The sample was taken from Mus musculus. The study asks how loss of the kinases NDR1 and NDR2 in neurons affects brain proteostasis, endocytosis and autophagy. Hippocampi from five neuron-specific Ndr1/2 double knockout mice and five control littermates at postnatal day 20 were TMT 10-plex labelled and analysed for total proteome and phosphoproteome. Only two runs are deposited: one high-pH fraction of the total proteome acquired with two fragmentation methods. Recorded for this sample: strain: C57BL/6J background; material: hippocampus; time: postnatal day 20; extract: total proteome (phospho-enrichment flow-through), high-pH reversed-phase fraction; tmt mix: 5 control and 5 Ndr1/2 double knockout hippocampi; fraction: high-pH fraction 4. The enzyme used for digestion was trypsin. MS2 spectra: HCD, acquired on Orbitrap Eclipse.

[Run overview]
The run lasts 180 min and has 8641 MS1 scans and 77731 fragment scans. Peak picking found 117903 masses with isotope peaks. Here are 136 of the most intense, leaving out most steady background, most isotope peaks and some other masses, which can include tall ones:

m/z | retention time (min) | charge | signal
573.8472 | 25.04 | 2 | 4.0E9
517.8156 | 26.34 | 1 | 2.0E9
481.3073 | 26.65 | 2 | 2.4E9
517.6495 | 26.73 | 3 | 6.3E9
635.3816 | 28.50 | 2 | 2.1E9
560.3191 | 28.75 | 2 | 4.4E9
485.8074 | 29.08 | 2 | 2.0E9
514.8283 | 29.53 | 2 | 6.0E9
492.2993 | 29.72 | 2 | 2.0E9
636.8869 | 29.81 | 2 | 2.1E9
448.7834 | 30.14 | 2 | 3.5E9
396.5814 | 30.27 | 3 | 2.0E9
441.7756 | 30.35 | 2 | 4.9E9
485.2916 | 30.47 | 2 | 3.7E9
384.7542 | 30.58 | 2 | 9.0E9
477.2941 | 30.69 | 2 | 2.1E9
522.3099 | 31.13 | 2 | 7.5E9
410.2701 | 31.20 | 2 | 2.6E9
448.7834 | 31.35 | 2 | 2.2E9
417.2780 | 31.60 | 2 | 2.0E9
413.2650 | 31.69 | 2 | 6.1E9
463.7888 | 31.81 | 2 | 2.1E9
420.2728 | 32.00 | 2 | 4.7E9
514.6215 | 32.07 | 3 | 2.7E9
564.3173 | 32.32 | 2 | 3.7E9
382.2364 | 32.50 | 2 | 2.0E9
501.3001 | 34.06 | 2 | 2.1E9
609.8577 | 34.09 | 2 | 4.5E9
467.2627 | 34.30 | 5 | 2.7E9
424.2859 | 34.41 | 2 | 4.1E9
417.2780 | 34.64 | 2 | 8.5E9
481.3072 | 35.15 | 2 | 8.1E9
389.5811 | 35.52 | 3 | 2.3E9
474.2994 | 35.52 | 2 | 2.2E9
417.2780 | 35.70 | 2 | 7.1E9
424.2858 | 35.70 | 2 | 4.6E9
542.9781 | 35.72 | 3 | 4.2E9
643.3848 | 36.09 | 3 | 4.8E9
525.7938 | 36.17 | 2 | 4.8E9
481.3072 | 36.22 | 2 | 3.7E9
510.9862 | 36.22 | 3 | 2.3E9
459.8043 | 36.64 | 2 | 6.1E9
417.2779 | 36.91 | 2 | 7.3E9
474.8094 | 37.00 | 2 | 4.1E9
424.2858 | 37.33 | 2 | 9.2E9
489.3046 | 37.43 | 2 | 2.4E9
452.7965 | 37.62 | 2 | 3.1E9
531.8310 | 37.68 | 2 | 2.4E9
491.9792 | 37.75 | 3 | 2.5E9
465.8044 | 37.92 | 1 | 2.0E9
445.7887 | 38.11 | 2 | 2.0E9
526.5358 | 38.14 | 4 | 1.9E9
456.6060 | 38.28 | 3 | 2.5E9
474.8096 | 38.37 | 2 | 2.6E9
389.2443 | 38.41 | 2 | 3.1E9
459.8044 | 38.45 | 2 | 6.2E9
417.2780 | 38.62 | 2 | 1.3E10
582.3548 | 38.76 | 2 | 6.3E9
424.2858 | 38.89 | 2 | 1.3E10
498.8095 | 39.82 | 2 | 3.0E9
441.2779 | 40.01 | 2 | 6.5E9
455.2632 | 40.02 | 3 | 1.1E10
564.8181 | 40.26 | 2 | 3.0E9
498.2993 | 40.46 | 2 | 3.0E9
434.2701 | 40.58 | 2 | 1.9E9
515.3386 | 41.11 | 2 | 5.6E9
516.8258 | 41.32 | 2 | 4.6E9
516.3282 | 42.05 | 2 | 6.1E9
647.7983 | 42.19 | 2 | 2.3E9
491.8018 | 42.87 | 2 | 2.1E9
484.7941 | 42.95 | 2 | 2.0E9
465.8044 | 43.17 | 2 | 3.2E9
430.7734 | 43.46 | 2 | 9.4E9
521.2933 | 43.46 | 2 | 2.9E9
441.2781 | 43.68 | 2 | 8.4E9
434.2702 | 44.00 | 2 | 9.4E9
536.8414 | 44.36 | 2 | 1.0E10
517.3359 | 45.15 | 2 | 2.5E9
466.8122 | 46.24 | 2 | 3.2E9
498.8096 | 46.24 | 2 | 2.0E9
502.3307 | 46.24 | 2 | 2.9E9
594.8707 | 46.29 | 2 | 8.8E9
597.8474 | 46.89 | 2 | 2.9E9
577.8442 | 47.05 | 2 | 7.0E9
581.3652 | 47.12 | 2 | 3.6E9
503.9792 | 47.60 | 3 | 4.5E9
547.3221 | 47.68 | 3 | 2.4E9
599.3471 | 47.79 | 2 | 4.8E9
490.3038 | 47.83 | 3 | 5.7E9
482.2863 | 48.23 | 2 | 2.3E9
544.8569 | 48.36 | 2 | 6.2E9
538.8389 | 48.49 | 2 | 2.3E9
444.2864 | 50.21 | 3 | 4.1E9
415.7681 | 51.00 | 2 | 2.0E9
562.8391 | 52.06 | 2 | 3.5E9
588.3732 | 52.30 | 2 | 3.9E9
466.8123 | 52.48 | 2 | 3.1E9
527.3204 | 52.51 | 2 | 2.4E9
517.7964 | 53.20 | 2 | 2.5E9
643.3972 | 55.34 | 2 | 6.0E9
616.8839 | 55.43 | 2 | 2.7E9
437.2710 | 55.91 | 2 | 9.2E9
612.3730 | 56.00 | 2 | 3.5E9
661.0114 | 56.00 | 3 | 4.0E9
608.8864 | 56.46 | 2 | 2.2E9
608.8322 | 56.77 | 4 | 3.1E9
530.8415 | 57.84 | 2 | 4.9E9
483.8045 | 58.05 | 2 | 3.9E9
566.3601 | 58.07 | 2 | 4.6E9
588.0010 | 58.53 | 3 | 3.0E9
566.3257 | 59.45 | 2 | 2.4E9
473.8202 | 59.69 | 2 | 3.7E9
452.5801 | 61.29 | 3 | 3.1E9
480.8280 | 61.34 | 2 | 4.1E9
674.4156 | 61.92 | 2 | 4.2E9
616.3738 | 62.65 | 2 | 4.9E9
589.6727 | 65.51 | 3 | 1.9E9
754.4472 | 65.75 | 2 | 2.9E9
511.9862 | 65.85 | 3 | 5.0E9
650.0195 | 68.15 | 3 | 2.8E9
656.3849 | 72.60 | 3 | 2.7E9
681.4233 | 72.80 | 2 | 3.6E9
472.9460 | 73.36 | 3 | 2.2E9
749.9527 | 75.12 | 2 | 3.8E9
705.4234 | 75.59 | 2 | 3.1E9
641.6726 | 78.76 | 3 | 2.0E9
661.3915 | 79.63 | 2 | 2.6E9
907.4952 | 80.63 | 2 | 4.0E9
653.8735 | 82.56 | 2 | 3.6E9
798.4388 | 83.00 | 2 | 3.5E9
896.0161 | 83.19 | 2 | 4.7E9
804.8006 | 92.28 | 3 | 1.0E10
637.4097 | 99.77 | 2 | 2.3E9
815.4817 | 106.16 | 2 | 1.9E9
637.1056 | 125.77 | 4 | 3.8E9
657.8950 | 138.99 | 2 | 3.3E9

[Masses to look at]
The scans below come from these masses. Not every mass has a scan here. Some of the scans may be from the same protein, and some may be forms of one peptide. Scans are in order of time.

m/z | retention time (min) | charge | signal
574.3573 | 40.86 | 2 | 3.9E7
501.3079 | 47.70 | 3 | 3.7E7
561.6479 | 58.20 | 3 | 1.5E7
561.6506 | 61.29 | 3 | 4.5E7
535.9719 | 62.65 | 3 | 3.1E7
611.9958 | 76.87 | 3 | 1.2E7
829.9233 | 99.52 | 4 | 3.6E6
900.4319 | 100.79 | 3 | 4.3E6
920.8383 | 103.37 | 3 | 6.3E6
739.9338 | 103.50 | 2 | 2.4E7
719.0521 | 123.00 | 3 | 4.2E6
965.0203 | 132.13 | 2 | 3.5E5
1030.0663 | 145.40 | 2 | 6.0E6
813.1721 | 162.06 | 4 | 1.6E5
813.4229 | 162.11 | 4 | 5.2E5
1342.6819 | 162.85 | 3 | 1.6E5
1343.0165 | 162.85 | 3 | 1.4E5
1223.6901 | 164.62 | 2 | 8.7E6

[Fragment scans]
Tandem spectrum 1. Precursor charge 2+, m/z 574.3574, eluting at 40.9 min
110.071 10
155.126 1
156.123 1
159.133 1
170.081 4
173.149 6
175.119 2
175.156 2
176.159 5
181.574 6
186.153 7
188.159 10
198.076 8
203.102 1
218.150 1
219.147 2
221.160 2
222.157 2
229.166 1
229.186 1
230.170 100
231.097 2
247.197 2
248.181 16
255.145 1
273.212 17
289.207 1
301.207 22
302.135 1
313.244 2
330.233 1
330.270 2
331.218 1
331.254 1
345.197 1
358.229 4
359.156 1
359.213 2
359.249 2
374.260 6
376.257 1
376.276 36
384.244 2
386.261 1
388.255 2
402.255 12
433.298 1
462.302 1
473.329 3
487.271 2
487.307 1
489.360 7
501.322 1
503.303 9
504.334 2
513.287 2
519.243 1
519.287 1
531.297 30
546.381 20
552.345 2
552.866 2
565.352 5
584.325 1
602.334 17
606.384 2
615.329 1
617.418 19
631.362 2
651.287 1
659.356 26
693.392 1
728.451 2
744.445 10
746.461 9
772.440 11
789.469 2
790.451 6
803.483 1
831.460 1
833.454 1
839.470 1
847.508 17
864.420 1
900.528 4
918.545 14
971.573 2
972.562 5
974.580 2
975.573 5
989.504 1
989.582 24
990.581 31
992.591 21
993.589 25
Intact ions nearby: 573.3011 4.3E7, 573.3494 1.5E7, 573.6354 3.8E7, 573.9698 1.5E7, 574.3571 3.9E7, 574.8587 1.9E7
Interpretation: (tmt)-ATEAGLK(tmt)
Est. probability: 0.99
Next best: n/a
Source protein: Rap guanine nucleotide exchange factor 2 (Rapgef2, Q8CHG7)
Annotation: 230.17 = tag ion | 376.28 = y1 | 531.30 = b3 | 659.36 = b5 | 301.21 = b1 | 546.38 = y3 | 617.42 = y4 | 847.51 = y6 | 602.33 = b4 | 273.21 = a1 | 402.26 = b2 | 772.44 = b6 | 744.45 = a6 | 503.30 = a3 | 746.46 = y5 | 489.36 = y2 | 374.26 = a2 | 565.35 = p-H2O++ | 728.45 = y5-H2O | 231.10 = internal-TE | 513.29 = b3-H2O | 384.24 = b2-H2O | 631.36 = a5 | 359.25 = y1-NH3 | 359.16 = internal-TEAG | 584.33 = b4-H2O | 302.14 = internal-TEA | 203.10 = internal-TE-CO

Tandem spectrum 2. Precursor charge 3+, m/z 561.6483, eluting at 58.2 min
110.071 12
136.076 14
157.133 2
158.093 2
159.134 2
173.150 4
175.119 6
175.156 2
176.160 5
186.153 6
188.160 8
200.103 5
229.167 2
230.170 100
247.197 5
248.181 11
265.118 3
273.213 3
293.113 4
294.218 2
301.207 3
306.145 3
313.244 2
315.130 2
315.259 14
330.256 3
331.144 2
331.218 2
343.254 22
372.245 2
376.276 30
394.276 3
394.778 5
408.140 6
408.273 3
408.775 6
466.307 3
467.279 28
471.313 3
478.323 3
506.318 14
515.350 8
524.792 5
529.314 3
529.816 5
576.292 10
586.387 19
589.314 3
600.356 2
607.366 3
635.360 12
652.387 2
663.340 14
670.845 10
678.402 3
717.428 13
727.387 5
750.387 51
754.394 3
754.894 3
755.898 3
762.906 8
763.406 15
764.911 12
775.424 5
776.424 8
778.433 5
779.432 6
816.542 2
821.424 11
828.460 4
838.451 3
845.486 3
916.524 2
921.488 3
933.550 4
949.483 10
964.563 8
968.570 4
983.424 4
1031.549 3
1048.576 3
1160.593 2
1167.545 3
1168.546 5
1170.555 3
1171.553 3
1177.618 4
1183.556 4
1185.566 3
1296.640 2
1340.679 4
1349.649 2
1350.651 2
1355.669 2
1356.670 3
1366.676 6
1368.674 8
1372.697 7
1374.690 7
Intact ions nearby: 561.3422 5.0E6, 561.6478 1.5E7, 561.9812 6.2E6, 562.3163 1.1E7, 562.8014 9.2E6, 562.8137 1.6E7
Interpretation: (tmt)-LYEDAQMARK(tmt)
Est. probability: 0.99
Next best: n/a
Source protein: Rap guanine nucleotide exchange factor 2 (Rapgef2, Q8CHG7)
Annotation: 230.17 = tag ion | 750.39 = b4 | 376.28 = y1 | 467.28 = y6++ | 343.25 = b1 | 586.39 = y3-NH3 | 136.08 = immonium Y | 315.26 = a1 | 506.32 = b2 | 717.43 = y4-NH3 | 635.36 = b3 | 821.42 = b5 | 670.85 = y9++ | 949.48 = b6 | 515.35 = y2-NH3 | 408.14 = internal-YED | 524.79 = y7++ | 200.10 = internal-AQ | 293.11 = internal-YE | 933.55 = y6 | 1340.68 = y9 | 1177.62 = y8 | 607.37 = a3 | 478.32 = a2 | 921.49 = a6 | 1048.58 = y7 | 1031.55 = y7-NH3 | 845.49 = y5-NH3 | 265.12 = internal-YE-CO | 589.31 = y8++ | 916.52 = y6-NH3 | 315.13 = internal-DAQ | 331.14 = internal-AQM | 1160.59 = y8-NH3

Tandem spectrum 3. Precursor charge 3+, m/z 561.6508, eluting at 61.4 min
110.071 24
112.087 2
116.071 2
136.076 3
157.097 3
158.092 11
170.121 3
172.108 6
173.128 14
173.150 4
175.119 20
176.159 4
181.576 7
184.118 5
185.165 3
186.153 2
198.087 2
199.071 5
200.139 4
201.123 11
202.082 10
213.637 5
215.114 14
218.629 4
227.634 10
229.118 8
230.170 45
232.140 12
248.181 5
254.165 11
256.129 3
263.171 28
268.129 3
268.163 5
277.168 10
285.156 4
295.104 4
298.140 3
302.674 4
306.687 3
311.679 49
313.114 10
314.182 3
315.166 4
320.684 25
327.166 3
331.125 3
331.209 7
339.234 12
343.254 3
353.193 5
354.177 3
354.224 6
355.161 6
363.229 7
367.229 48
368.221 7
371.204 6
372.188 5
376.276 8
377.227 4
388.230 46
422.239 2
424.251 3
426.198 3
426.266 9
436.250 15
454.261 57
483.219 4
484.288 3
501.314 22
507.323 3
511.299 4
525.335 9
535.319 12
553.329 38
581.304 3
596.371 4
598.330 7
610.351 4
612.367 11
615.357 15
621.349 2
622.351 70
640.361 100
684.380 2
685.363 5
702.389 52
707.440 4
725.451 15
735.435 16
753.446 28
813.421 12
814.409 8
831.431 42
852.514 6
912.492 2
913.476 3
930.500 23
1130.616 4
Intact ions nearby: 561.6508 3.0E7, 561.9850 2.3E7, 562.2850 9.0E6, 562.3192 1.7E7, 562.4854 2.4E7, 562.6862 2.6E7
Interpretation: (tmt)-HSVSIVESNLGVGR
Est. probability: 0.99
Next best: n/a
Source protein: Rap guanine nucleotide exchange factor 2 (Rapgef2, Q8CHG7)
Annotation: 640.36 = b4 | 622.35 = b4-H2O | 454.26 = b2 | 702.39 = y7 | 311.68 = b4-H2O++ | 367.23 = b1 | 388.23 = y4 | 230.17 = tag ion | 831.43 = y8 | 553.33 = b3 | 753.45 = b5 | 320.68 = b4++ | 110.07 = immonium H | 930.50 = y9 | 501.31 = y5 | 175.12 = y1 | 735.44 = b5-H2O | 615.36 = y6 | 436.25 = b2-H2O | 725.45 = a5 | 173.13 = internal-SI-CO | 215.11 = y2-NH3 | 232.14 = y2 | 813.42 = y8-H2O | 339.23 = a1 | 535.32 = b3-H2O | 612.37 = a4 | 158.09 = y1-NH3 | 201.12 = internal-SI | 277.17 = b3++ | 313.11 = internal-ESN-H2O | 227.63 = b2++ | 202.08 = internal-SN | 525.34 = a3 | 426.27 = a2 | 814.41 = y8-NH3 | 229.12 = internal-VE | 331.21 = y3 | 598.33 = y6-NH3 | 368.22 = b5-H2O++ | 852.51 = b6 | 371.20 = y4-NH3 | 372.19 = internal-SNLG | 184.12 = b1++ | 268.16 = b3-H2O++ | 685.36 = y7-NH3 | 285.16 = internal-NLG | 218.63 = b2-H2O++ | 315.17 = internal-SNL | 377.23 = b5++ | 1130.62 = y11 | 331.13 = internal-ESN | 314.18 = y3-NH3 | 913.48 = y9-NH3 | 157.10 = internal-GV | 484.29 = y5-NH3 | 112.09 = immonium R-NH3 | 684.38 = y7-H2O | 912.49 = y9-H2O

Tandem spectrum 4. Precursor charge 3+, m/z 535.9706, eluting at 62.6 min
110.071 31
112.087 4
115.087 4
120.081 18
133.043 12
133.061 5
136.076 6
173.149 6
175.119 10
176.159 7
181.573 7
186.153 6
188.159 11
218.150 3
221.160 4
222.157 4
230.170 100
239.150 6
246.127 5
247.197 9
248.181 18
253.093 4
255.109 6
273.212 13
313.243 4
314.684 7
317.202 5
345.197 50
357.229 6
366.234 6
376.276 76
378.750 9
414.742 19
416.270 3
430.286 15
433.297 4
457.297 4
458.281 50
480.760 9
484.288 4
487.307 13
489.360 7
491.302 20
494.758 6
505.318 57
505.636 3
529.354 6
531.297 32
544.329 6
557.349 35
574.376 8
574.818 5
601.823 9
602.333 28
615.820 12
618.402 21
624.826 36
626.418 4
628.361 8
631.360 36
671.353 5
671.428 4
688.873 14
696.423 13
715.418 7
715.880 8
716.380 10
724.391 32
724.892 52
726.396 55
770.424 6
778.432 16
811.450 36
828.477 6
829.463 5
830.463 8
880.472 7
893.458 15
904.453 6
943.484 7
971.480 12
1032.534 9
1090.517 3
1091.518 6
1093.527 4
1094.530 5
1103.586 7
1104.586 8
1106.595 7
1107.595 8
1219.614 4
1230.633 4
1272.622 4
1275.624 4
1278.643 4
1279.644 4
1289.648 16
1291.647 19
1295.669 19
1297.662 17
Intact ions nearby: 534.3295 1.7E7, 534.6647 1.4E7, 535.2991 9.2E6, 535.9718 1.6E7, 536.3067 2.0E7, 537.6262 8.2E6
Interpretation: (tmt)-DIVRDC(cam)LEK(tmt)
Est. probability: 0.99
Next best: n/a
Source protein: Rap guanine nucleotide exchange factor 2 (Rapgef2, Q8CHG7)
Annotation: 230.17 = tag ion | 376.28 = y1 | 505.32 = y2 | 458.28 = b2 | 345.20 = b1 | 631.36 = y8++ | 811.45 = b5-NH3 | 557.35 = b3 | 618.40 = y3 | 414.74 = b5++ | 778.43 = y4 | 893.46 = y5 | 430.29 = a2 | 487.31 = y2-H2O | 696.42 = b4-NH3 | 971.48 = b6-NH3 | 615.82 = b8++ | 133.04 = immonium C(cam) | 1032.53 = y6-NH3 | 494.76 = b6++ | 357.23 = b4++ | 828.48 = b5 | 529.35 = a3 | 574.82 = y7++ | 317.20 = a1 | 1230.63 = b8 | 484.29 = internal-IVRD | 112.09 = immonium R-NH3

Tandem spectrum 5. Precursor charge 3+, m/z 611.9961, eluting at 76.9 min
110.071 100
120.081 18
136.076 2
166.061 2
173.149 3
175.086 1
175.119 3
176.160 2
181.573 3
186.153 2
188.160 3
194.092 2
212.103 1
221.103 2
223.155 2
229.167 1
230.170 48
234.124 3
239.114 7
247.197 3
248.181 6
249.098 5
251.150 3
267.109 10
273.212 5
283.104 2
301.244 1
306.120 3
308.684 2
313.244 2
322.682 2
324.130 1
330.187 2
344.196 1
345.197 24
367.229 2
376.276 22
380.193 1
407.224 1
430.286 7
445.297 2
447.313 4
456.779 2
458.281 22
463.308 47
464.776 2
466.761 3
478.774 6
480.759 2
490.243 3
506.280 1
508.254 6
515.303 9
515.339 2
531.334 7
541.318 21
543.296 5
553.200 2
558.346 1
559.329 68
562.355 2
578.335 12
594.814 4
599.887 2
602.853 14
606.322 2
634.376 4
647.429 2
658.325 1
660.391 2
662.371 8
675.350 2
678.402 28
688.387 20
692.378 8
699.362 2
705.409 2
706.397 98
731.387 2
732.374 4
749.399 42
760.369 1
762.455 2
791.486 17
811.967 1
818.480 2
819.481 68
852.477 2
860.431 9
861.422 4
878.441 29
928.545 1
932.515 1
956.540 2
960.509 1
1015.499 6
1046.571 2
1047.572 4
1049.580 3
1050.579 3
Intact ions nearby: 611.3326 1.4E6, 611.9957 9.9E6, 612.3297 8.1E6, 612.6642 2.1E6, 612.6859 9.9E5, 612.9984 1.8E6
Interpretation: (tmt)-DLTFLHEGNDSK(tmt)
Est. probability: 0.99
Next best: n/a
Source protein: Rap guanine nucleotide exchange factor 2 (Rapgef2, Q8CHG7)
Annotation: 110.07 = immonium H | 706.40 = b4 | 559.33 = b3 | 819.48 = b5 | 230.17 = tag ion | 463.31 = y2 | 749.40 = y5 | 878.44 = y6 | 678.40 = a4 | 345.20 = b1 | 458.28 = b2 | 376.28 = y1 | 541.32 = b3-H2O | 688.39 = b4-H2O | 120.08 = immonium F | 791.49 = a5 | 578.34 = y3 | 267.11 = internal-HE | 860.43 = y6-H2O | 692.38 = y4 | 531.33 = a3 | 430.29 = a2 | 239.11 = internal-HE-CO | 508.25 = y7++ | 1015.50 = y7 | 478.77 = b6++ | 249.10 = internal-HE-H2O | 543.30 = b7++ | 861.42 = y6-NH3 | 732.37 = y5-NH3 | 251.15 = internal-LH | 306.12 = internal-HEG-H2O | 675.35 = y4-NH3 | 223.16 = y2-H2O++ | 956.54 = b6 | 445.30 = y2-H2O | 731.39 = y5-H2O | 606.32 = p-NH3+++ | 380.19 = internal-LHE | 324.13 = internal-HEG | 928.55 = a6

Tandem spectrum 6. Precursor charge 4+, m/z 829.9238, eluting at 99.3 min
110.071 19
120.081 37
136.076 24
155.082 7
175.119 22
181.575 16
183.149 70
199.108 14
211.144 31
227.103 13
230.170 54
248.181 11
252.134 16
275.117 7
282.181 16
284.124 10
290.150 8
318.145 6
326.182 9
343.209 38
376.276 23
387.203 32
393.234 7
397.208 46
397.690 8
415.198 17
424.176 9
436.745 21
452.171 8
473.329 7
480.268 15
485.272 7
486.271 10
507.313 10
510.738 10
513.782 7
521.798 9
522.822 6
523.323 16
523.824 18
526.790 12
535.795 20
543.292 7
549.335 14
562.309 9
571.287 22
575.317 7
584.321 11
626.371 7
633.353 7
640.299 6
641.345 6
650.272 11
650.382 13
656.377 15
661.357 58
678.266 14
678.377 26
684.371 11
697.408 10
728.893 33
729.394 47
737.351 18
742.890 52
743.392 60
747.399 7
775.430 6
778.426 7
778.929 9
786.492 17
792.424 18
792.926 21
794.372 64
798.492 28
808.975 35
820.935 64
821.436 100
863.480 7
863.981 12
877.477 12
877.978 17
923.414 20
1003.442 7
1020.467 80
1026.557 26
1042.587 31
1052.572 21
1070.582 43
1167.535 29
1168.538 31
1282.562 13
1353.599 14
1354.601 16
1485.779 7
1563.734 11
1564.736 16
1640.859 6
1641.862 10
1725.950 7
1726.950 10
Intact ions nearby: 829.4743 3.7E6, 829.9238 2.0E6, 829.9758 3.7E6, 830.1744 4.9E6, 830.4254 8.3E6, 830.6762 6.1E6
Interpretation: (tmt)-YREPPPTPPGYVGIPIADFPEGPC(cam)HPAR
Est. probability: 0.99
Next best: n/a
Source protein: Rap guanine nucleotide exchange factor 2 (Rapgef2, Q8CHG7)
Annotation: 821.44 = b13++ 13C | 1020.47 = y9 | 183.15 = internal-IP-CO | 820.94 = b13++ | 794.37 = y7 | 743.39 = b11++ 13C | 661.36 = b10++ | 230.17 = tag ion | 742.89 = b11++ | 397.21 = internal-PIAD | 1070.58 = b7 | 343.21 = y3 | 120.08 = immonium F | 1168.54 = y10 13C | 1042.59 = a7 | 211.14 = internal-IP | 1167.54 = y10 | 678.38 = b3 | 136.08 = immonium Y | 571.29 = internal-PPGYVG | 175.12 = y1 | 792.93 = b12++ 13C | 1052.57 = b7-H2O | 436.75 = b5++ | 535.80 = b7++ | 923.41 = y8 | 110.07 = immonium H | 737.35 = y6 | 792.42 = b12++ | 877.98 = b14++ 13C | 415.20 = internal-PPGY | 282.18 = internal-PIA | 1354.60 = y12 13C | 252.13 = internal-PPG | 1564.74 = y14 13C | 480.27 = y4 | 1353.60 = y12 | 549.34 = b2 | 678.27 = internal-PEGPC(cam)H | 199.11 = internal-PT | 227.10 = internal-EP | 1282.56 = y11 | 650.38 = a3 | 877.48 = b14++ | 526.79 = b7-H2O++ | 584.32 = b8++ | 1563.73 = y14 | 510.74 = y9++ | 284.12 = internal-PEG | 1641.86 = b13 13C | 326.18 = y3-NH3 | 397.69 = y7++ | 452.17 = internal-GPC(cam)H | 155.08 = internal-PG | 1003.44 = y9-NH3 | 485.27 = b6++ | 575.32 = b8-H2O++ | 393.23 = b1 | 1640.86 = b13 | 318.15 = internal-PGY | 775.43 = b4 | 640.30 = y5

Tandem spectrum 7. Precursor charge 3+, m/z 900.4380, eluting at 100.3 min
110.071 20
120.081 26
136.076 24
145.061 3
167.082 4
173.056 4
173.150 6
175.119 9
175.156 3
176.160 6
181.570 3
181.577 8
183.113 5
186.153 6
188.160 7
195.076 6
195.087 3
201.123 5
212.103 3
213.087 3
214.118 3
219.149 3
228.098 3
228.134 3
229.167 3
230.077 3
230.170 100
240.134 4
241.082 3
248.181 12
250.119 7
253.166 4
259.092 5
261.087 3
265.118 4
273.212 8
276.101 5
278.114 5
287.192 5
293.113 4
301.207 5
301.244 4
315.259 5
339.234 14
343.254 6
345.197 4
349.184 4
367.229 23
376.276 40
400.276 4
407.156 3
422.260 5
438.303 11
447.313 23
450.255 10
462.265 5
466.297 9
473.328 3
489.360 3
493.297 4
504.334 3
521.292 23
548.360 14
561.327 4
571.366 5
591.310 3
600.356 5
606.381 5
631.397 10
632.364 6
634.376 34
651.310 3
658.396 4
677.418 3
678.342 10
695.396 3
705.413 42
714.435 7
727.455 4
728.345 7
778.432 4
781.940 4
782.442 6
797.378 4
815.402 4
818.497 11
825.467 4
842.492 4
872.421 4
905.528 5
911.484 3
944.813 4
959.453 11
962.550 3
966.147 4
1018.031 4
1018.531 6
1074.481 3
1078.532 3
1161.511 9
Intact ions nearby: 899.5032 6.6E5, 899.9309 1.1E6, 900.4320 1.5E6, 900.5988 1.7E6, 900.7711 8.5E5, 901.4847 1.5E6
Interpretation: (tmt)-GYALALSGTVDNFSDSGHSEISSR
Est. probability: 0.99
Next best: n/a
Source protein: Rap guanine nucleotide exchange factor 2 (Rapgef2, Q8CHG7)
Annotation: 230.17 = tag ion | 705.41 = b5 | 634.38 = b4 | 120.08 = immonium F | 136.08 = immonium Y | 521.29 = b3 | 110.07 = immonium H | 959.45 = y9 | 818.50 = b6 | 678.34 = y6 | 450.26 = b2 | 175.12 = y1 | 1161.51 = y11 | 287.19 = b1 | 462.27 = y4 | 905.53 = b7 | 422.26 = a2 | 606.38 = a4 | 493.30 = a3 | 349.18 = y3 | 815.40 = y7 | 872.42 = y8 | 677.42 = a5 | 962.55 = b8 | 1074.48 = y10 | 591.31 = y5

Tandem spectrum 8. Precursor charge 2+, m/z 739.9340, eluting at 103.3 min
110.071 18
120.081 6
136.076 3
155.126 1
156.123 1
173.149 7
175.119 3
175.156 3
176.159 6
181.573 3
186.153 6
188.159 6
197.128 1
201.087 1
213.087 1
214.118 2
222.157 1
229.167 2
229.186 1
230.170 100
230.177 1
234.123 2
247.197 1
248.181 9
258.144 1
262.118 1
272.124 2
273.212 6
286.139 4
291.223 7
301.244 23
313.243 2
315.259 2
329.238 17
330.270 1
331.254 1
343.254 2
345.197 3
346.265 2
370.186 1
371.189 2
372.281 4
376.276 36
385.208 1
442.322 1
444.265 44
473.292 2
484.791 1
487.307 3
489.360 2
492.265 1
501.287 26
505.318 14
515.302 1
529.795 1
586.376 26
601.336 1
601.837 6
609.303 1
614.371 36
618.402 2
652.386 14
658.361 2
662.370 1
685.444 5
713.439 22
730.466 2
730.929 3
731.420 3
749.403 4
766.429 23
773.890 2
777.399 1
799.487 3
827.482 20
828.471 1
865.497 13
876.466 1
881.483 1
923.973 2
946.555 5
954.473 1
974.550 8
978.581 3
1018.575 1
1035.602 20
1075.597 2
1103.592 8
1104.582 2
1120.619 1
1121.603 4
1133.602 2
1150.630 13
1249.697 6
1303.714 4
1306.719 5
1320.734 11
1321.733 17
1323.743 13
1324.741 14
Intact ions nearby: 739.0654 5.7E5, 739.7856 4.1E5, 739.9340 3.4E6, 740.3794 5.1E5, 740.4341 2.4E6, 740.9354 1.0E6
Interpretation: (tmt)-VDGLVNFEK(tmt)
Est. probability: 0.99
Next best: n/a
Source protein: Rap guanine nucleotide exchange factor 2 (Rapgef2, Q8CHG7)
Annotation: 230.17 = tag ion | 444.27 = b2 | 376.28 = y1 | 614.37 = b4 | 501.29 = b3 | 586.38 = a4 | 766.43 = y4 | 301.24 = a1 | 713.44 = b5 | 1035.60 = y7 | 827.48 = b6 | 329.24 = b1 | 505.32 = y2 | 652.39 = y3 | 865.50 = y5 | 1150.63 = y8 | 974.55 = b7 | 1103.59 = b8 | 120.08 = immonium F | 685.44 = a5 | 946.56 = a7 | 749.40 = y4-NH3 | 286.14 = internal-DGL | 731.42 = p-NH3++ | 799.49 = a6 | 978.58 = y6 | 487.31 = y2-H2O | 730.93 = p-H2O++ | 473.29 = a3 | 214.12 = internal-VN | 1075.60 = a8 | 234.12 = internal-NF-CO | 1133.60 = y8-NH3 | 262.12 = internal-NF | 385.21 = internal-DGLV | 1018.58 = y7-NH3

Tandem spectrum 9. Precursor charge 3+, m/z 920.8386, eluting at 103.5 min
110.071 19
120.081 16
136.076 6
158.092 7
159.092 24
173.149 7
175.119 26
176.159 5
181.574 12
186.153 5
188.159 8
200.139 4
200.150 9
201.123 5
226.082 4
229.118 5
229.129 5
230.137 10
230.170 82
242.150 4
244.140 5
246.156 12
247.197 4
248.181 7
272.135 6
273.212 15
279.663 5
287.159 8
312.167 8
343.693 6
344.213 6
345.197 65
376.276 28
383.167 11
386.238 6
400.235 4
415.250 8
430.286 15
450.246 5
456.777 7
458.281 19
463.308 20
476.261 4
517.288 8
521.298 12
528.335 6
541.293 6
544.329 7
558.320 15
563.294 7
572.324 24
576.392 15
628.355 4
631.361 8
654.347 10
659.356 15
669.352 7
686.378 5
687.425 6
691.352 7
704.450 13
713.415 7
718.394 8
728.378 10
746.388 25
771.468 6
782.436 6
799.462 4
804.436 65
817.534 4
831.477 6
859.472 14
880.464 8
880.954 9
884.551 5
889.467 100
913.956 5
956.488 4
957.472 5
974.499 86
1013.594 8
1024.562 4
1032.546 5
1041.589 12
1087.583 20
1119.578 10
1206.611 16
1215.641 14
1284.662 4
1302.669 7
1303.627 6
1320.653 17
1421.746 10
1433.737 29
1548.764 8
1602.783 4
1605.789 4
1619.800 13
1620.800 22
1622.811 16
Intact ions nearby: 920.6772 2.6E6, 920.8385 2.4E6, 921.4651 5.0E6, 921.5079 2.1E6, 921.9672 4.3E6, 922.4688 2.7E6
Interpretation: (tmt)-RGDQILEVNGQNFENIQLSK(tmt)
Est. probability: 0.99
Next best: n/a
Source protein: Rap guanine nucleotide exchange factor 2 (Rapgef2, Q8CHG7)
Annotation: 230.17 = tag ion | 376.28 = y1 | 463.31 = y2 | 120.08 = immonium F | 576.39 = y3 | 558.32 = b3 | 704.45 = y4 | 1041.59 = b7 | 521.30 = b7++ | 1013.59 = a7 | 669.35 = b4-NH3 | 456.78 = b6++ | 343.69 = b4++ | 541.29 = b3-NH3 | 782.44 = b5-NH3 | 344.21 = y4-NH3++ | 687.43 = y4-NH3 | 771.47 = a5 | 686.38 = b4 | 279.66 = b3++ | 400.24 = b5++ | 1024.56 = b7-NH3 | 817.53 = y5 | 799.46 = b5
Probable second peptide in the scan: (tmt)-DLNSSIDLQSFM(ox)AR, 2+, precursor 921.47. Ions: 175.12 = y1 | 246.16 = y2 | 458.28 = b2 | 572.32 = b3 | 659.36 = b4 | 746.39 = b5 | 859.47 = b6 | 974.50 = b7 | 1087.58 = b8 | 1215.64 = b9 | 1302.67 = b10

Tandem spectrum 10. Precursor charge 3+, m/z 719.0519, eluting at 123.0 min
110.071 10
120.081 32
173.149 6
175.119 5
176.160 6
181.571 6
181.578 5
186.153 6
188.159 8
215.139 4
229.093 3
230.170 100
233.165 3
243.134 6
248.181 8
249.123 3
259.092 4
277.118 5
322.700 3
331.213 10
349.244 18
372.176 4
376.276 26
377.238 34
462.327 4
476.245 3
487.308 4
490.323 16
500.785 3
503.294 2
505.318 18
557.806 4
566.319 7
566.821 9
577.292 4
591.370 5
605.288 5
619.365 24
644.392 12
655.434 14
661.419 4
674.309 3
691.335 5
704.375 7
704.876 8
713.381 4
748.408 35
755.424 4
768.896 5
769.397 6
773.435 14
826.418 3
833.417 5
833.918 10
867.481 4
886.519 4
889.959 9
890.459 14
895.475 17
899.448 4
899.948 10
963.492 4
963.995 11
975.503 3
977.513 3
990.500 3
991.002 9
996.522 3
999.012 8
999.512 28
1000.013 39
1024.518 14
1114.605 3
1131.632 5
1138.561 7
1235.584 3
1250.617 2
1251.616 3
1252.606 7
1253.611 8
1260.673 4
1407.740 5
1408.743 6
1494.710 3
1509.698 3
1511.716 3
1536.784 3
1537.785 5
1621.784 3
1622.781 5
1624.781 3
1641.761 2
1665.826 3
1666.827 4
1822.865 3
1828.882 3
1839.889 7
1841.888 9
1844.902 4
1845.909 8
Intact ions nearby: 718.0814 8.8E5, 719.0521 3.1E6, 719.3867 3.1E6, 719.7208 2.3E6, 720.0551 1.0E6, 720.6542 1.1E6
Interpretation: (tmt)-FLEEFENNLEREK(tmt)
Est. probability: 0.99
Next best: n/a
Source protein: Rap guanine nucleotide exchange factor 2 (Rapgef2, Q8CHG7)
Annotation: 230.17 = tag ion | 748.41 = b4 | 377.24 = b1 | 120.08 = immonium F | 376.28 = y1 | 619.37 = b3 | 505.32 = y2 | 349.24 = a1 | 895.48 = b5 | 490.32 = b2 | 773.44 = y4-NH3 | 890.46 = y12++ 13C | 1024.52 = b6 | 644.39 = y3-NH3 | 833.92 = y11++ 13C | 331.21 = y3++ | 566.82 = y7++ 13C | 889.96 = y12++ | 704.88 = y9++ 13C | 1253.61 = b8 13C | 566.32 = y7++ | 704.38 = y9++ | 1252.61 = b8 | 1138.56 = b7 | 769.40 = y10++ 13C | 243.13 = internal-LE | 1408.74 = y9 13C | 591.37 = a3 | 833.42 = y11++ | 768.90 = y10++ | 1131.63 = y7 | 277.12 = internal-EF | 1407.74 = y9 | 713.38 = p-NH3+++ | 661.42 = y3 | 867.48 = a5 | 886.52 = y5-NH3 | 1666.83 = y11 13C | 487.31 = y2-H2O | 372.18 = internal-LEE | 1260.67 = y8 | 462.33 = a2 | 215.14 = internal-LE-CO | 259.09 = internal-EE | 557.81 = y7-NH3++ | 249.12 = internal-EF-CO | 1114.61 = y7-NH3 | 1665.83 = y11 | 322.70 = y3-NH3++ | 500.79 = y6-NH3++ | 1235.58 = b8-NH3 | 996.52 = a6 | 229.09 = internal-NN | 1536.78 = y10

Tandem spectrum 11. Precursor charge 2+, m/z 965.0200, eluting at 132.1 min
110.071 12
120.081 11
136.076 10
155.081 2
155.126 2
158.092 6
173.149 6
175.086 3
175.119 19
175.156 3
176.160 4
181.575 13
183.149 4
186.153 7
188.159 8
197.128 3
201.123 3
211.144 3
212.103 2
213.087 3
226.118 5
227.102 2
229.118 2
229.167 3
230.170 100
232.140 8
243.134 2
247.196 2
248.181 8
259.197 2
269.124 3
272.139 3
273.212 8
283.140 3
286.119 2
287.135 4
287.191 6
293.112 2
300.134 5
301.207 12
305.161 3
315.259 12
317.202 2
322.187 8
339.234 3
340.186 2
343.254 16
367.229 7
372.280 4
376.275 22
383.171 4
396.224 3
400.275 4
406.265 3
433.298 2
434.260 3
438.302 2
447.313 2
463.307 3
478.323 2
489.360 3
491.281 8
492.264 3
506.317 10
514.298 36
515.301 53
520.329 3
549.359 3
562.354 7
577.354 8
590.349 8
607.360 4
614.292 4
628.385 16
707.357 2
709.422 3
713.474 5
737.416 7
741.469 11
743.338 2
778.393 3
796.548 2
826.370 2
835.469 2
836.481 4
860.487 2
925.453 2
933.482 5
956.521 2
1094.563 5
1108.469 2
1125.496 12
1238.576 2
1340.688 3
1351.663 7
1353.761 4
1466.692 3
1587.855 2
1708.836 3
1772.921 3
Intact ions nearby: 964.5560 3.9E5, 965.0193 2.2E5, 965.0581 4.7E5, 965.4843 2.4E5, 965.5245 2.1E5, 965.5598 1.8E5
Interpretation: (tmt)-GFGVFVEEVESGSK(tmt)
Est. probability: 0.90
Next best: n/a
Source protein: a variant or close relative of Rap guanine nucleotide exchange factor 2 (Rapgef2, Q8CHG7)
Annotation: 230.17 = tag ion | 376.28 = y1 | 120.08 = immonium F | 491.28 = b3 | 590.35 = b4 | 562.35 = a4 | 737.42 = b5 | 287.19 = b1 | 1094.56 = b8 | 607.36 = y4 | 836.48 = b6 | 406.27 = a2 | 463.31 = y2 | 520.33 = y3 | 709.42 = a5 | 434.26 = b2 | 835.47 = y6 | 259.20 = a1

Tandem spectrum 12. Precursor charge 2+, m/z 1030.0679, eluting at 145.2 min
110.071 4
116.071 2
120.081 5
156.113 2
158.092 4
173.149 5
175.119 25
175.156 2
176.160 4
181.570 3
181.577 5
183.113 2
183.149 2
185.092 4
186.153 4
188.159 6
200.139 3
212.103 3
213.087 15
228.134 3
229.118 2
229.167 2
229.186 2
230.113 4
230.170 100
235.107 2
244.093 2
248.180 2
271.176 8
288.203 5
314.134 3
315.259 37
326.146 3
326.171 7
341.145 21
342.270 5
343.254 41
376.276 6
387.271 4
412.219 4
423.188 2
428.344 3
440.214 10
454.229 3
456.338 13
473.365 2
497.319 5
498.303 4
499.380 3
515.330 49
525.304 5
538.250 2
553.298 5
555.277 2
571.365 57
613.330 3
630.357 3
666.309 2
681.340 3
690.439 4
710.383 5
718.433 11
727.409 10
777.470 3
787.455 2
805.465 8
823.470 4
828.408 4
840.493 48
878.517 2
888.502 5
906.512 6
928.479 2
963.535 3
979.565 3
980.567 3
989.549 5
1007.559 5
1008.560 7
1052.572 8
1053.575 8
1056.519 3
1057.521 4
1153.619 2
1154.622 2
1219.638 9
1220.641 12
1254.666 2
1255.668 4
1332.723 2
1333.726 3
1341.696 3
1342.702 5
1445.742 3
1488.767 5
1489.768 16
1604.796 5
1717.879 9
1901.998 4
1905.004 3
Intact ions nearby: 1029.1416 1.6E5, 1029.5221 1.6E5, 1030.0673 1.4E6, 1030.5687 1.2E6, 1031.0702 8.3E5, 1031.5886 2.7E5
Interpretation: (tmt)-ILDFSTTPDLPDQVLR
Est. probability: 0.99
Next best: n/a
Source protein: Rap guanine nucleotide exchange factor 2 (Rapgef2, Q8CHG7)
Annotation: 230.17 = tag ion | 571.37 = b3 | 515.33 = y4 | 840.49 = y7 | 343.25 = b1 | 315.26 = a1 | 175.12 = y1 | 341.15 = internal-PDQ | 213.09 = internal-PD | 456.34 = b2 | 1220.64 = b9 13C | 718.43 = b4 | 727.41 = y6 | 440.21 = internal-PDQV | 1219.64 = b9 | 1053.58 = y9 13C | 1052.57 = y9 | 805.47 = b5 | 271.18 = y2-NH3 | 326.17 = internal-PDL | 1008.56 = b7 13C | 906.51 = b6 | 1007.56 = b7 | 120.08 = immonium F | 553.30 = internal-PDQVL | 1488.77 = y13 | 888.50 = b6-H2O | 497.32 = y4-H2O | 989.55 = b7-H2O | 1342.70 = y12 13C | 710.38 = y6-NH3 | 288.20 = y2 | 498.30 = y4-NH3 | 158.09 = y1-NH3 | 690.44 = a4 | 185.09 = internal-PD-CO | 387.27 = y3 | 823.47 = y7-NH3 | 228.13 = internal-QV | 454.23 = internal-LPDQ | 1341.70 = y12 | 428.34 = a2 | 630.36 = y5 | 1333.73 = b10 13C | 777.47 = a5 | 613.33 = y5-NH3 | 200.14 = internal-QV-CO | 980.57 = a7 13C | 314.13 = internal-TPD | 979.57 = a7 | 1154.62 = y10 13C | 229.12 = internal-LD | 1153.62 = y10 | 244.09 = internal-DQ | 538.25 = internal-PDLPD | 787.46 = b5-H2O | 878.52 = a6 | 1254.67 = y11 | 1332.72 = b10 | 666.31 = internal-PDLPDQ | 235.11 = internal-FS

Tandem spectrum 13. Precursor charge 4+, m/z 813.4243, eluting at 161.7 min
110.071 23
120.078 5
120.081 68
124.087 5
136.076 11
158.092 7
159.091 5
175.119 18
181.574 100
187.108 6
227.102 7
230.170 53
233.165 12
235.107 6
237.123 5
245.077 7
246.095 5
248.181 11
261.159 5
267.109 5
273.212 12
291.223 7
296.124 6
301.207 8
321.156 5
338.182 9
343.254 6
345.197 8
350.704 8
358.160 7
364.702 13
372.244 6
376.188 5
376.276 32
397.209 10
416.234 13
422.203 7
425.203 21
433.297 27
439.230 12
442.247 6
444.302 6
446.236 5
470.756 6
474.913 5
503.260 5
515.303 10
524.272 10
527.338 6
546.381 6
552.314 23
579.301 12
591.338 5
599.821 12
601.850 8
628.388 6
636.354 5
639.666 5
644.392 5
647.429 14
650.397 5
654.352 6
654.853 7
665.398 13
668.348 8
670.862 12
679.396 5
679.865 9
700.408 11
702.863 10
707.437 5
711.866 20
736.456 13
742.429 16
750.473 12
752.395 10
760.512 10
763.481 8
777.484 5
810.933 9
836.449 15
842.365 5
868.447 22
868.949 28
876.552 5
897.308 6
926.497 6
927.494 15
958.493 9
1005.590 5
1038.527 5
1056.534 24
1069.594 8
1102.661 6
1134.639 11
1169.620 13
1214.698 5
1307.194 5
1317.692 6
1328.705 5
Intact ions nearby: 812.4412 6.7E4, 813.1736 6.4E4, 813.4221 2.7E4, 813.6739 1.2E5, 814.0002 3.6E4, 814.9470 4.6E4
Interpretation: (tmt)-LTM(ox)HLVEEHSVVDPTFIEDFLLTYR at M+1
Est. probability: 0.99
Next best: n/a
Source protein: Rap guanine nucleotide exchange factor 2 (Rapgef2, Q8CHG7)
Annotation: 120.08 = immonium F | 230.17 = tag ion | 868.95 = b13++ 13C | 1056.53 = y8 | 110.07 = immonium H | 552.31 = y4 | 868.45 = b13++ | 711.87 = b10++ | 175.12 = y1 | 927.49 = y7 | 364.70 = b4++ | 665.40 = y5 | 1169.62 = y9 | 579.30 = b13+++ | 599.82 = b8++ | 439.23 = y3 | 1134.64 = b8-CH4SO | 136.08 = immonium Y | 702.86 = b10-H2O++ | 752.40 = b11-H2O++ | 958.49 = b15-H2O++ | 810.93 = b12++ | 338.18 = y2 | 1069.59 = b7 | 668.35 = b9++ | 358.16 = internal-VEE | 158.09 = y1-NH3 | 422.20 = y3-NH3 | 527.34 = b3-CH4SO | 343.25 = b1 | 444.30 = b2 | 1317.69 = b9-H2O | 474.91 = b10+++ | 321.16 = y2-NH3 | 591.34 = b3 | 1038.53 = y8-H2O | 876.55 = b6-CH4SO | 777.48 = b5-CH4SO | 1005.59 = b7-CH4SO | 376.19 = internal-DFL

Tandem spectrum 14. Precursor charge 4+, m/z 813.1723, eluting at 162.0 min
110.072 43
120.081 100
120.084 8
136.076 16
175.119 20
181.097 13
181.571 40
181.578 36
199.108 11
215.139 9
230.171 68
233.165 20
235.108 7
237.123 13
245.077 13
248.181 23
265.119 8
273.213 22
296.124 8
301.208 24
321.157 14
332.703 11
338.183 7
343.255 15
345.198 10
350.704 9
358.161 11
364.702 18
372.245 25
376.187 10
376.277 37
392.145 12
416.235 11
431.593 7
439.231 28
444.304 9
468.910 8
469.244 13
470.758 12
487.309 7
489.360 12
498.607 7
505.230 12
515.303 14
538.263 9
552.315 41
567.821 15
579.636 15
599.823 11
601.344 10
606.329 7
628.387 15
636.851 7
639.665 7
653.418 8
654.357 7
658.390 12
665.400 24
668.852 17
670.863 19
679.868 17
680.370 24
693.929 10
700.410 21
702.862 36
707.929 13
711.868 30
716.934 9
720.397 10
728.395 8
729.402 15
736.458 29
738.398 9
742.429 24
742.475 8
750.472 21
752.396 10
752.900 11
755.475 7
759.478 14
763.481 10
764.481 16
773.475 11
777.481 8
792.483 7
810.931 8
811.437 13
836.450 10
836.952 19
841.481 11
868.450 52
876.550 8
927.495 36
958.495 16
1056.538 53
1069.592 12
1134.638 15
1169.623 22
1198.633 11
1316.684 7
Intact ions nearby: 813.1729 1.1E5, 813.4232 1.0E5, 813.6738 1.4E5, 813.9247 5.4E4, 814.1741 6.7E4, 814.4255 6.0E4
Interpretation: (tmt)-LTM(ox)HLVEEHSVVDPTFIEDFLLTYR
Est. probability: 0.99
Next best: n/a
Source protein: Rap guanine nucleotide exchange factor 2 (Rapgef2, Q8CHG7)
Annotation: 120.08 = immonium F | 230.17 = tag ion | 1056.54 = y8 | 868.45 = b13++ | 110.07 = immonium H | 552.32 = y4 | 927.50 = y7 | 702.86 = b10-H2O++ | 711.87 = b10++ | 439.23 = y3 | 665.40 = y5 | 1169.62 = y9 | 175.12 = y1 | 364.70 = b4++ | 958.50 = b15-H2O++ | 136.08 = immonium Y | 343.26 = b1 | 1134.64 = b8-CH4SO | 321.16 = y2-NH3 | 811.44 = b12++ 13C | 505.23 = internal-FIED | 392.15 = internal-EDF | 1069.59 = b7 | 841.48 = b5 | 599.82 = b8++ | 1198.63 = b8 | 358.16 = internal-VEE | 752.90 = b11-H2O++ 13C | 376.19 = internal-DFL | 752.40 = b11-H2O++ | 444.30 = b2 | 810.93 = b12++ | 876.55 = b6-CH4SO | 777.48 = b5-CH4SO | 728.40 = b4 | 338.18 = y2 | 1316.68 = y10

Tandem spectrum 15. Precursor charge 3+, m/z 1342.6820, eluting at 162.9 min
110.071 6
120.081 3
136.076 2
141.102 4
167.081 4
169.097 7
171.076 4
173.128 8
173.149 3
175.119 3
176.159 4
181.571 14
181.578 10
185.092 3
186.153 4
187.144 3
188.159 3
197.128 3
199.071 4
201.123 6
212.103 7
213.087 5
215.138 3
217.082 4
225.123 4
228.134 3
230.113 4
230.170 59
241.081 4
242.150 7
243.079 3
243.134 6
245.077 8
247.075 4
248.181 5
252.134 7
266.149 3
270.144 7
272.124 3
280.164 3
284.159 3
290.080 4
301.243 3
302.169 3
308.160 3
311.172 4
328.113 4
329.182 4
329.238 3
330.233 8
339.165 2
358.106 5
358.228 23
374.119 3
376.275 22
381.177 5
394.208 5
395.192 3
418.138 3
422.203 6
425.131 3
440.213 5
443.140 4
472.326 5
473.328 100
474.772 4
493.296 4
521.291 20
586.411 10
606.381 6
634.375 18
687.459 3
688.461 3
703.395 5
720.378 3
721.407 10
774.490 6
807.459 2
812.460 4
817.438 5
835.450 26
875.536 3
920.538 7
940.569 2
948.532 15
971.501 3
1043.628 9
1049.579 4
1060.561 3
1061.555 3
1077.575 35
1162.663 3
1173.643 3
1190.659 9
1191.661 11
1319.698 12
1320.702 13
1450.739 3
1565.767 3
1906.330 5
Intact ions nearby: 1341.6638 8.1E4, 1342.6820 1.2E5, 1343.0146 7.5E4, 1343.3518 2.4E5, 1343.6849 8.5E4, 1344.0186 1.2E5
Interpretation: (tmt)-QYLSNLELEMDEESLQTLSLQC(cam)EPATSTLPK(tmt)
Est. probability: 0.99
Next best: n/a
Source protein: Rap guanine nucleotide exchange factor 2 (Rapgef2, Q8CHG7)
Annotation: 473.33 = y2 | 230.17 = tag ion | 1077.58 = b7 | 835.45 = b5 | 358.23 = b1 | 376.28 = y1 | 521.29 = b2 | 634.38 = b3 | 948.53 = b6 | 1320.70 = b9 13C | 1319.70 = b9 | 1191.66 = b8 13C | 586.41 = y3 | 721.41 = b4 | 1190.66 = b8 | 1043.63 = y8 | 245.08 = internal-DE | 173.13 = internal-LS-CO | 330.23 = a1 | 920.54 = a6 | 242.15 = internal-LQ | 252.13 = internal-PAT-H2O | 212.10 = internal-QT-H2O | 270.14 = internal-PAT | 169.10 = internal-PA | 243.13 = internal-LE | 201.12 = internal-LS | 774.49 = y5 | 606.38 = a3 | 703.40 = b4-H2O | 817.44 = b5-H2O | 1049.58 = y17-H2O++ | 247.08 = internal-MD | 493.30 = a2 | 225.12 = internal-LE-H2O | 217.08 = internal-ES | 329.18 = internal-SLQ | 290.08 = internal-C(cam)E | 199.07 = internal-ES-H2O | 141.10 = internal-PA-CO | 230.11 = internal-QT | 311.17 = internal-SLQ-H2O | 197.13 = internal-TL-H2O | 228.13 = internal-NL | 374.12 = internal-DEE | 284.16 = internal-TLS-H2O | 1565.77 = b11 | 875.54 = y6 | 215.14 = internal-TL | 187.14 = internal-TL-CO | 418.14 = internal-QC(cam)E | 1450.74 = b10 | 1173.64 = b8-NH3 | 1162.66 = a8 | 302.17 = internal-TLS | 687.46 = y4 | 807.46 = a5 | 136.08 = immonium Y

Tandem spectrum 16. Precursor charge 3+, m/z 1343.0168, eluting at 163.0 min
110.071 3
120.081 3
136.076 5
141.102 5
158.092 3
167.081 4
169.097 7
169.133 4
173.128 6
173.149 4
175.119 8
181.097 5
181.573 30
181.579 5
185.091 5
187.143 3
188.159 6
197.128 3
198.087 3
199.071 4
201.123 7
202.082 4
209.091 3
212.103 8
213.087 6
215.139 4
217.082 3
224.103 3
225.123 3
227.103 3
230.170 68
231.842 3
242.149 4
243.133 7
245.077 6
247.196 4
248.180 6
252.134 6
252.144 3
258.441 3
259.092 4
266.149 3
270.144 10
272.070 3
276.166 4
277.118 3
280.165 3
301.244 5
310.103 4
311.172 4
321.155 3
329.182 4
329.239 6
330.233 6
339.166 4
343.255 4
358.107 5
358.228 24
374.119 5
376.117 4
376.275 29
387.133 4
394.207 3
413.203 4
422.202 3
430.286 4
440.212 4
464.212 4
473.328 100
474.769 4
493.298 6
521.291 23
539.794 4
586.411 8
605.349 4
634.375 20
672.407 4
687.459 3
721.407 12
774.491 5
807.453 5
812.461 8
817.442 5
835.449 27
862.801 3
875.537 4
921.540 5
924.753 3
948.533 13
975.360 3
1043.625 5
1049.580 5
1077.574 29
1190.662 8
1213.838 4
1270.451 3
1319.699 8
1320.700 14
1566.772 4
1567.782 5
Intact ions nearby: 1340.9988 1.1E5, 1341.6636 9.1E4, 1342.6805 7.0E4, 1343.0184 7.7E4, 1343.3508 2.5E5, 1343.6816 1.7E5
Interpretation: (tmt)-QYLSNLELEMDEESLQTLSLQC(cam)EPATSTLPK(tmt) at M+1
Est. probability: 0.98
Next best: n/a
Source protein: Rap guanine nucleotide exchange factor 2 (Rapgef2, Q8CHG7)
Annotation: 473.33 = y2 | 230.17 = tag ion | 1077.57 = b7 | 376.28 = y1 | 835.45 = b5 | 358.23 = b1 | 521.29 = b2 | 634.38 = b3 | 1320.70 = b9 13C | 948.53 = b6 | 721.41 = b4 | 270.14 = internal-PAT | 1190.66 = b8 | 1319.70 = b9 | 586.41 = y3 | 201.12 = internal-LS | 243.13 = internal-LE | 169.10 = internal-PA | 245.08 = internal-DE | 252.13 = internal-PAT-H2O | 330.23 = a1 | 173.13 = internal-LS-CO | 493.30 = a2 | 807.45 = a5 | 1043.63 = y8 | 774.49 = y5 | 358.11 = internal-EMD-H2O | 136.08 = immonium Y | 374.12 = internal-DEE | 141.10 = internal-PA-CO | 817.44 = b5-H2O | 1049.58 = y17-H2O++ | 875.54 = y6 | 376.12 = internal-EMD | 215.14 = internal-TL | 242.15 = internal-LQ | 311.17 = internal-SLQ-H2O | 387.13 = internal-C(cam)EP | 329.18 = internal-SLQ | 199.07 = internal-ES-H2O | 202.08 = internal-SN | 259.09 = internal-EE | 687.46 = y4 | 217.08 = internal-ES | 197.13 = internal-TL-H2O | 227.10 = internal-EP | 225.12 = internal-LE-H2O | 209.09 = internal-EP-H2O | 187.14 = internal-TL-CO

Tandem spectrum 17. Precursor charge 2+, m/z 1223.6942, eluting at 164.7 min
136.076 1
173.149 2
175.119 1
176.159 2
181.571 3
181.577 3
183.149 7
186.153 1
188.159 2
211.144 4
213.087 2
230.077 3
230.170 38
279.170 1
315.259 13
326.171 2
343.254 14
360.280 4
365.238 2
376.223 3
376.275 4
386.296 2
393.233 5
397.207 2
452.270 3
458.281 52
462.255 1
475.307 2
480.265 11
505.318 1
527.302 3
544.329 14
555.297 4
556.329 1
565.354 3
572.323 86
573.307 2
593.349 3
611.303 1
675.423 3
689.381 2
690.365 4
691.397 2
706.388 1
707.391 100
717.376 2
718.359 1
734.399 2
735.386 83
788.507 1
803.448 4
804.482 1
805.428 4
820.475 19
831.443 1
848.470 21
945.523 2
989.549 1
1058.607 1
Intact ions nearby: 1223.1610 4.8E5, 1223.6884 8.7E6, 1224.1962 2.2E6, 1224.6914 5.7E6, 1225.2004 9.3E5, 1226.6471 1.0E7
Interpretation: (tmt)-YSIPDLAVDVEQVIGLEK(tmt)
Est. probability: 0.90
Next best: n/a
Source protein: Rap guanine nucleotide exchange factor 2 (Rapgef2, Q8CHG7)
Annotation: 230.17 = tag ion | 480.27 = b2 | 393.23 = b1 | 376.28 = y1 | 805.43 = b5 | 565.35 = a3 | 452.27 = a2 | 593.35 = b3 | 675.42 = y4 | 365.24 = a1 | 989.55 = b7 | 788.51 = y5 | 505.32 = y2 | 136.08 = immonium Y | 462.26 = b2-H2O

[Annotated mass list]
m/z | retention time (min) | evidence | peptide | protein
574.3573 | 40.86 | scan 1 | (tmt)-ATEAGLK(tmt) | Rapgef2
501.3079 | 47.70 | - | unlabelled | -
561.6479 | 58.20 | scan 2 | (tmt)-LYEDAQMARK(tmt) | Rapgef2
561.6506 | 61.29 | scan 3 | (tmt)-HSVSIVESNLGVGR | Rapgef2
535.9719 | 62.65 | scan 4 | (tmt)-DIVRDC(cam)LEK(tmt) | Rapgef2
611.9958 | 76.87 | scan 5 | (tmt)-DLTFLHEGNDSK(tmt) | Rapgef2
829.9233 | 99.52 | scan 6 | (tmt)-YREPPPTPPGYVGIPIADFPEGPC(cam)HPAR | Rapgef2
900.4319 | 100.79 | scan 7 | (tmt)-GYALALSGTVDNFSDSGHSEISSR | Rapgef2
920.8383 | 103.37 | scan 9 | (tmt)-RGDQILEVNGQNFENIQLSK(tmt) | Rapgef2
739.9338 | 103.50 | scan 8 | (tmt)-VDGLVNFEK(tmt) | Rapgef2
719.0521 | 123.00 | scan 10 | (tmt)-FLEEFENNLEREK(tmt) | Rapgef2
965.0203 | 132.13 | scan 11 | (tmt)-GFGVFVEEVESGSK(tmt) | a variant or close relative of Rapgef2
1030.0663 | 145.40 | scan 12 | (tmt)-ILDFSTTPDLPDQVLR | Rapgef2
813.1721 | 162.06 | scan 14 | (tmt)-LTM(ox)HLVEEHSVVDPTFIEDFLLTYR | Rapgef2
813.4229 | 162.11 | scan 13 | (tmt)-LTM(ox)HLVEEHSVVDPTFIEDFLLTYR at M+1 | Rapgef2
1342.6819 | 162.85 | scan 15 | (tmt)-QYLSNLELEMDEESLQTLSLQC(cam)EPATSTLPK(tmt) | Rapgef2
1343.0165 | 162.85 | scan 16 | (tmt)-QYLSNLELEMDEESLQTLSLQC(cam)EPATSTLPK(tmt) at M+1 | Rapgef2
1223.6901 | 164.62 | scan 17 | (tmt)-YSIPDLAVDVEQVIGLEK(tmt) | Rapgef2

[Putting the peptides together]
- Scans 1, 2, 3, 4, 5, 6, 7, 8, 9, 10, 11, 12, 13, 14, 15, 16 and 17: 15 peptides of Rap guanine nucleotide exchange factor 2 (Rapgef2, Q8CHG7) or of its close relatives.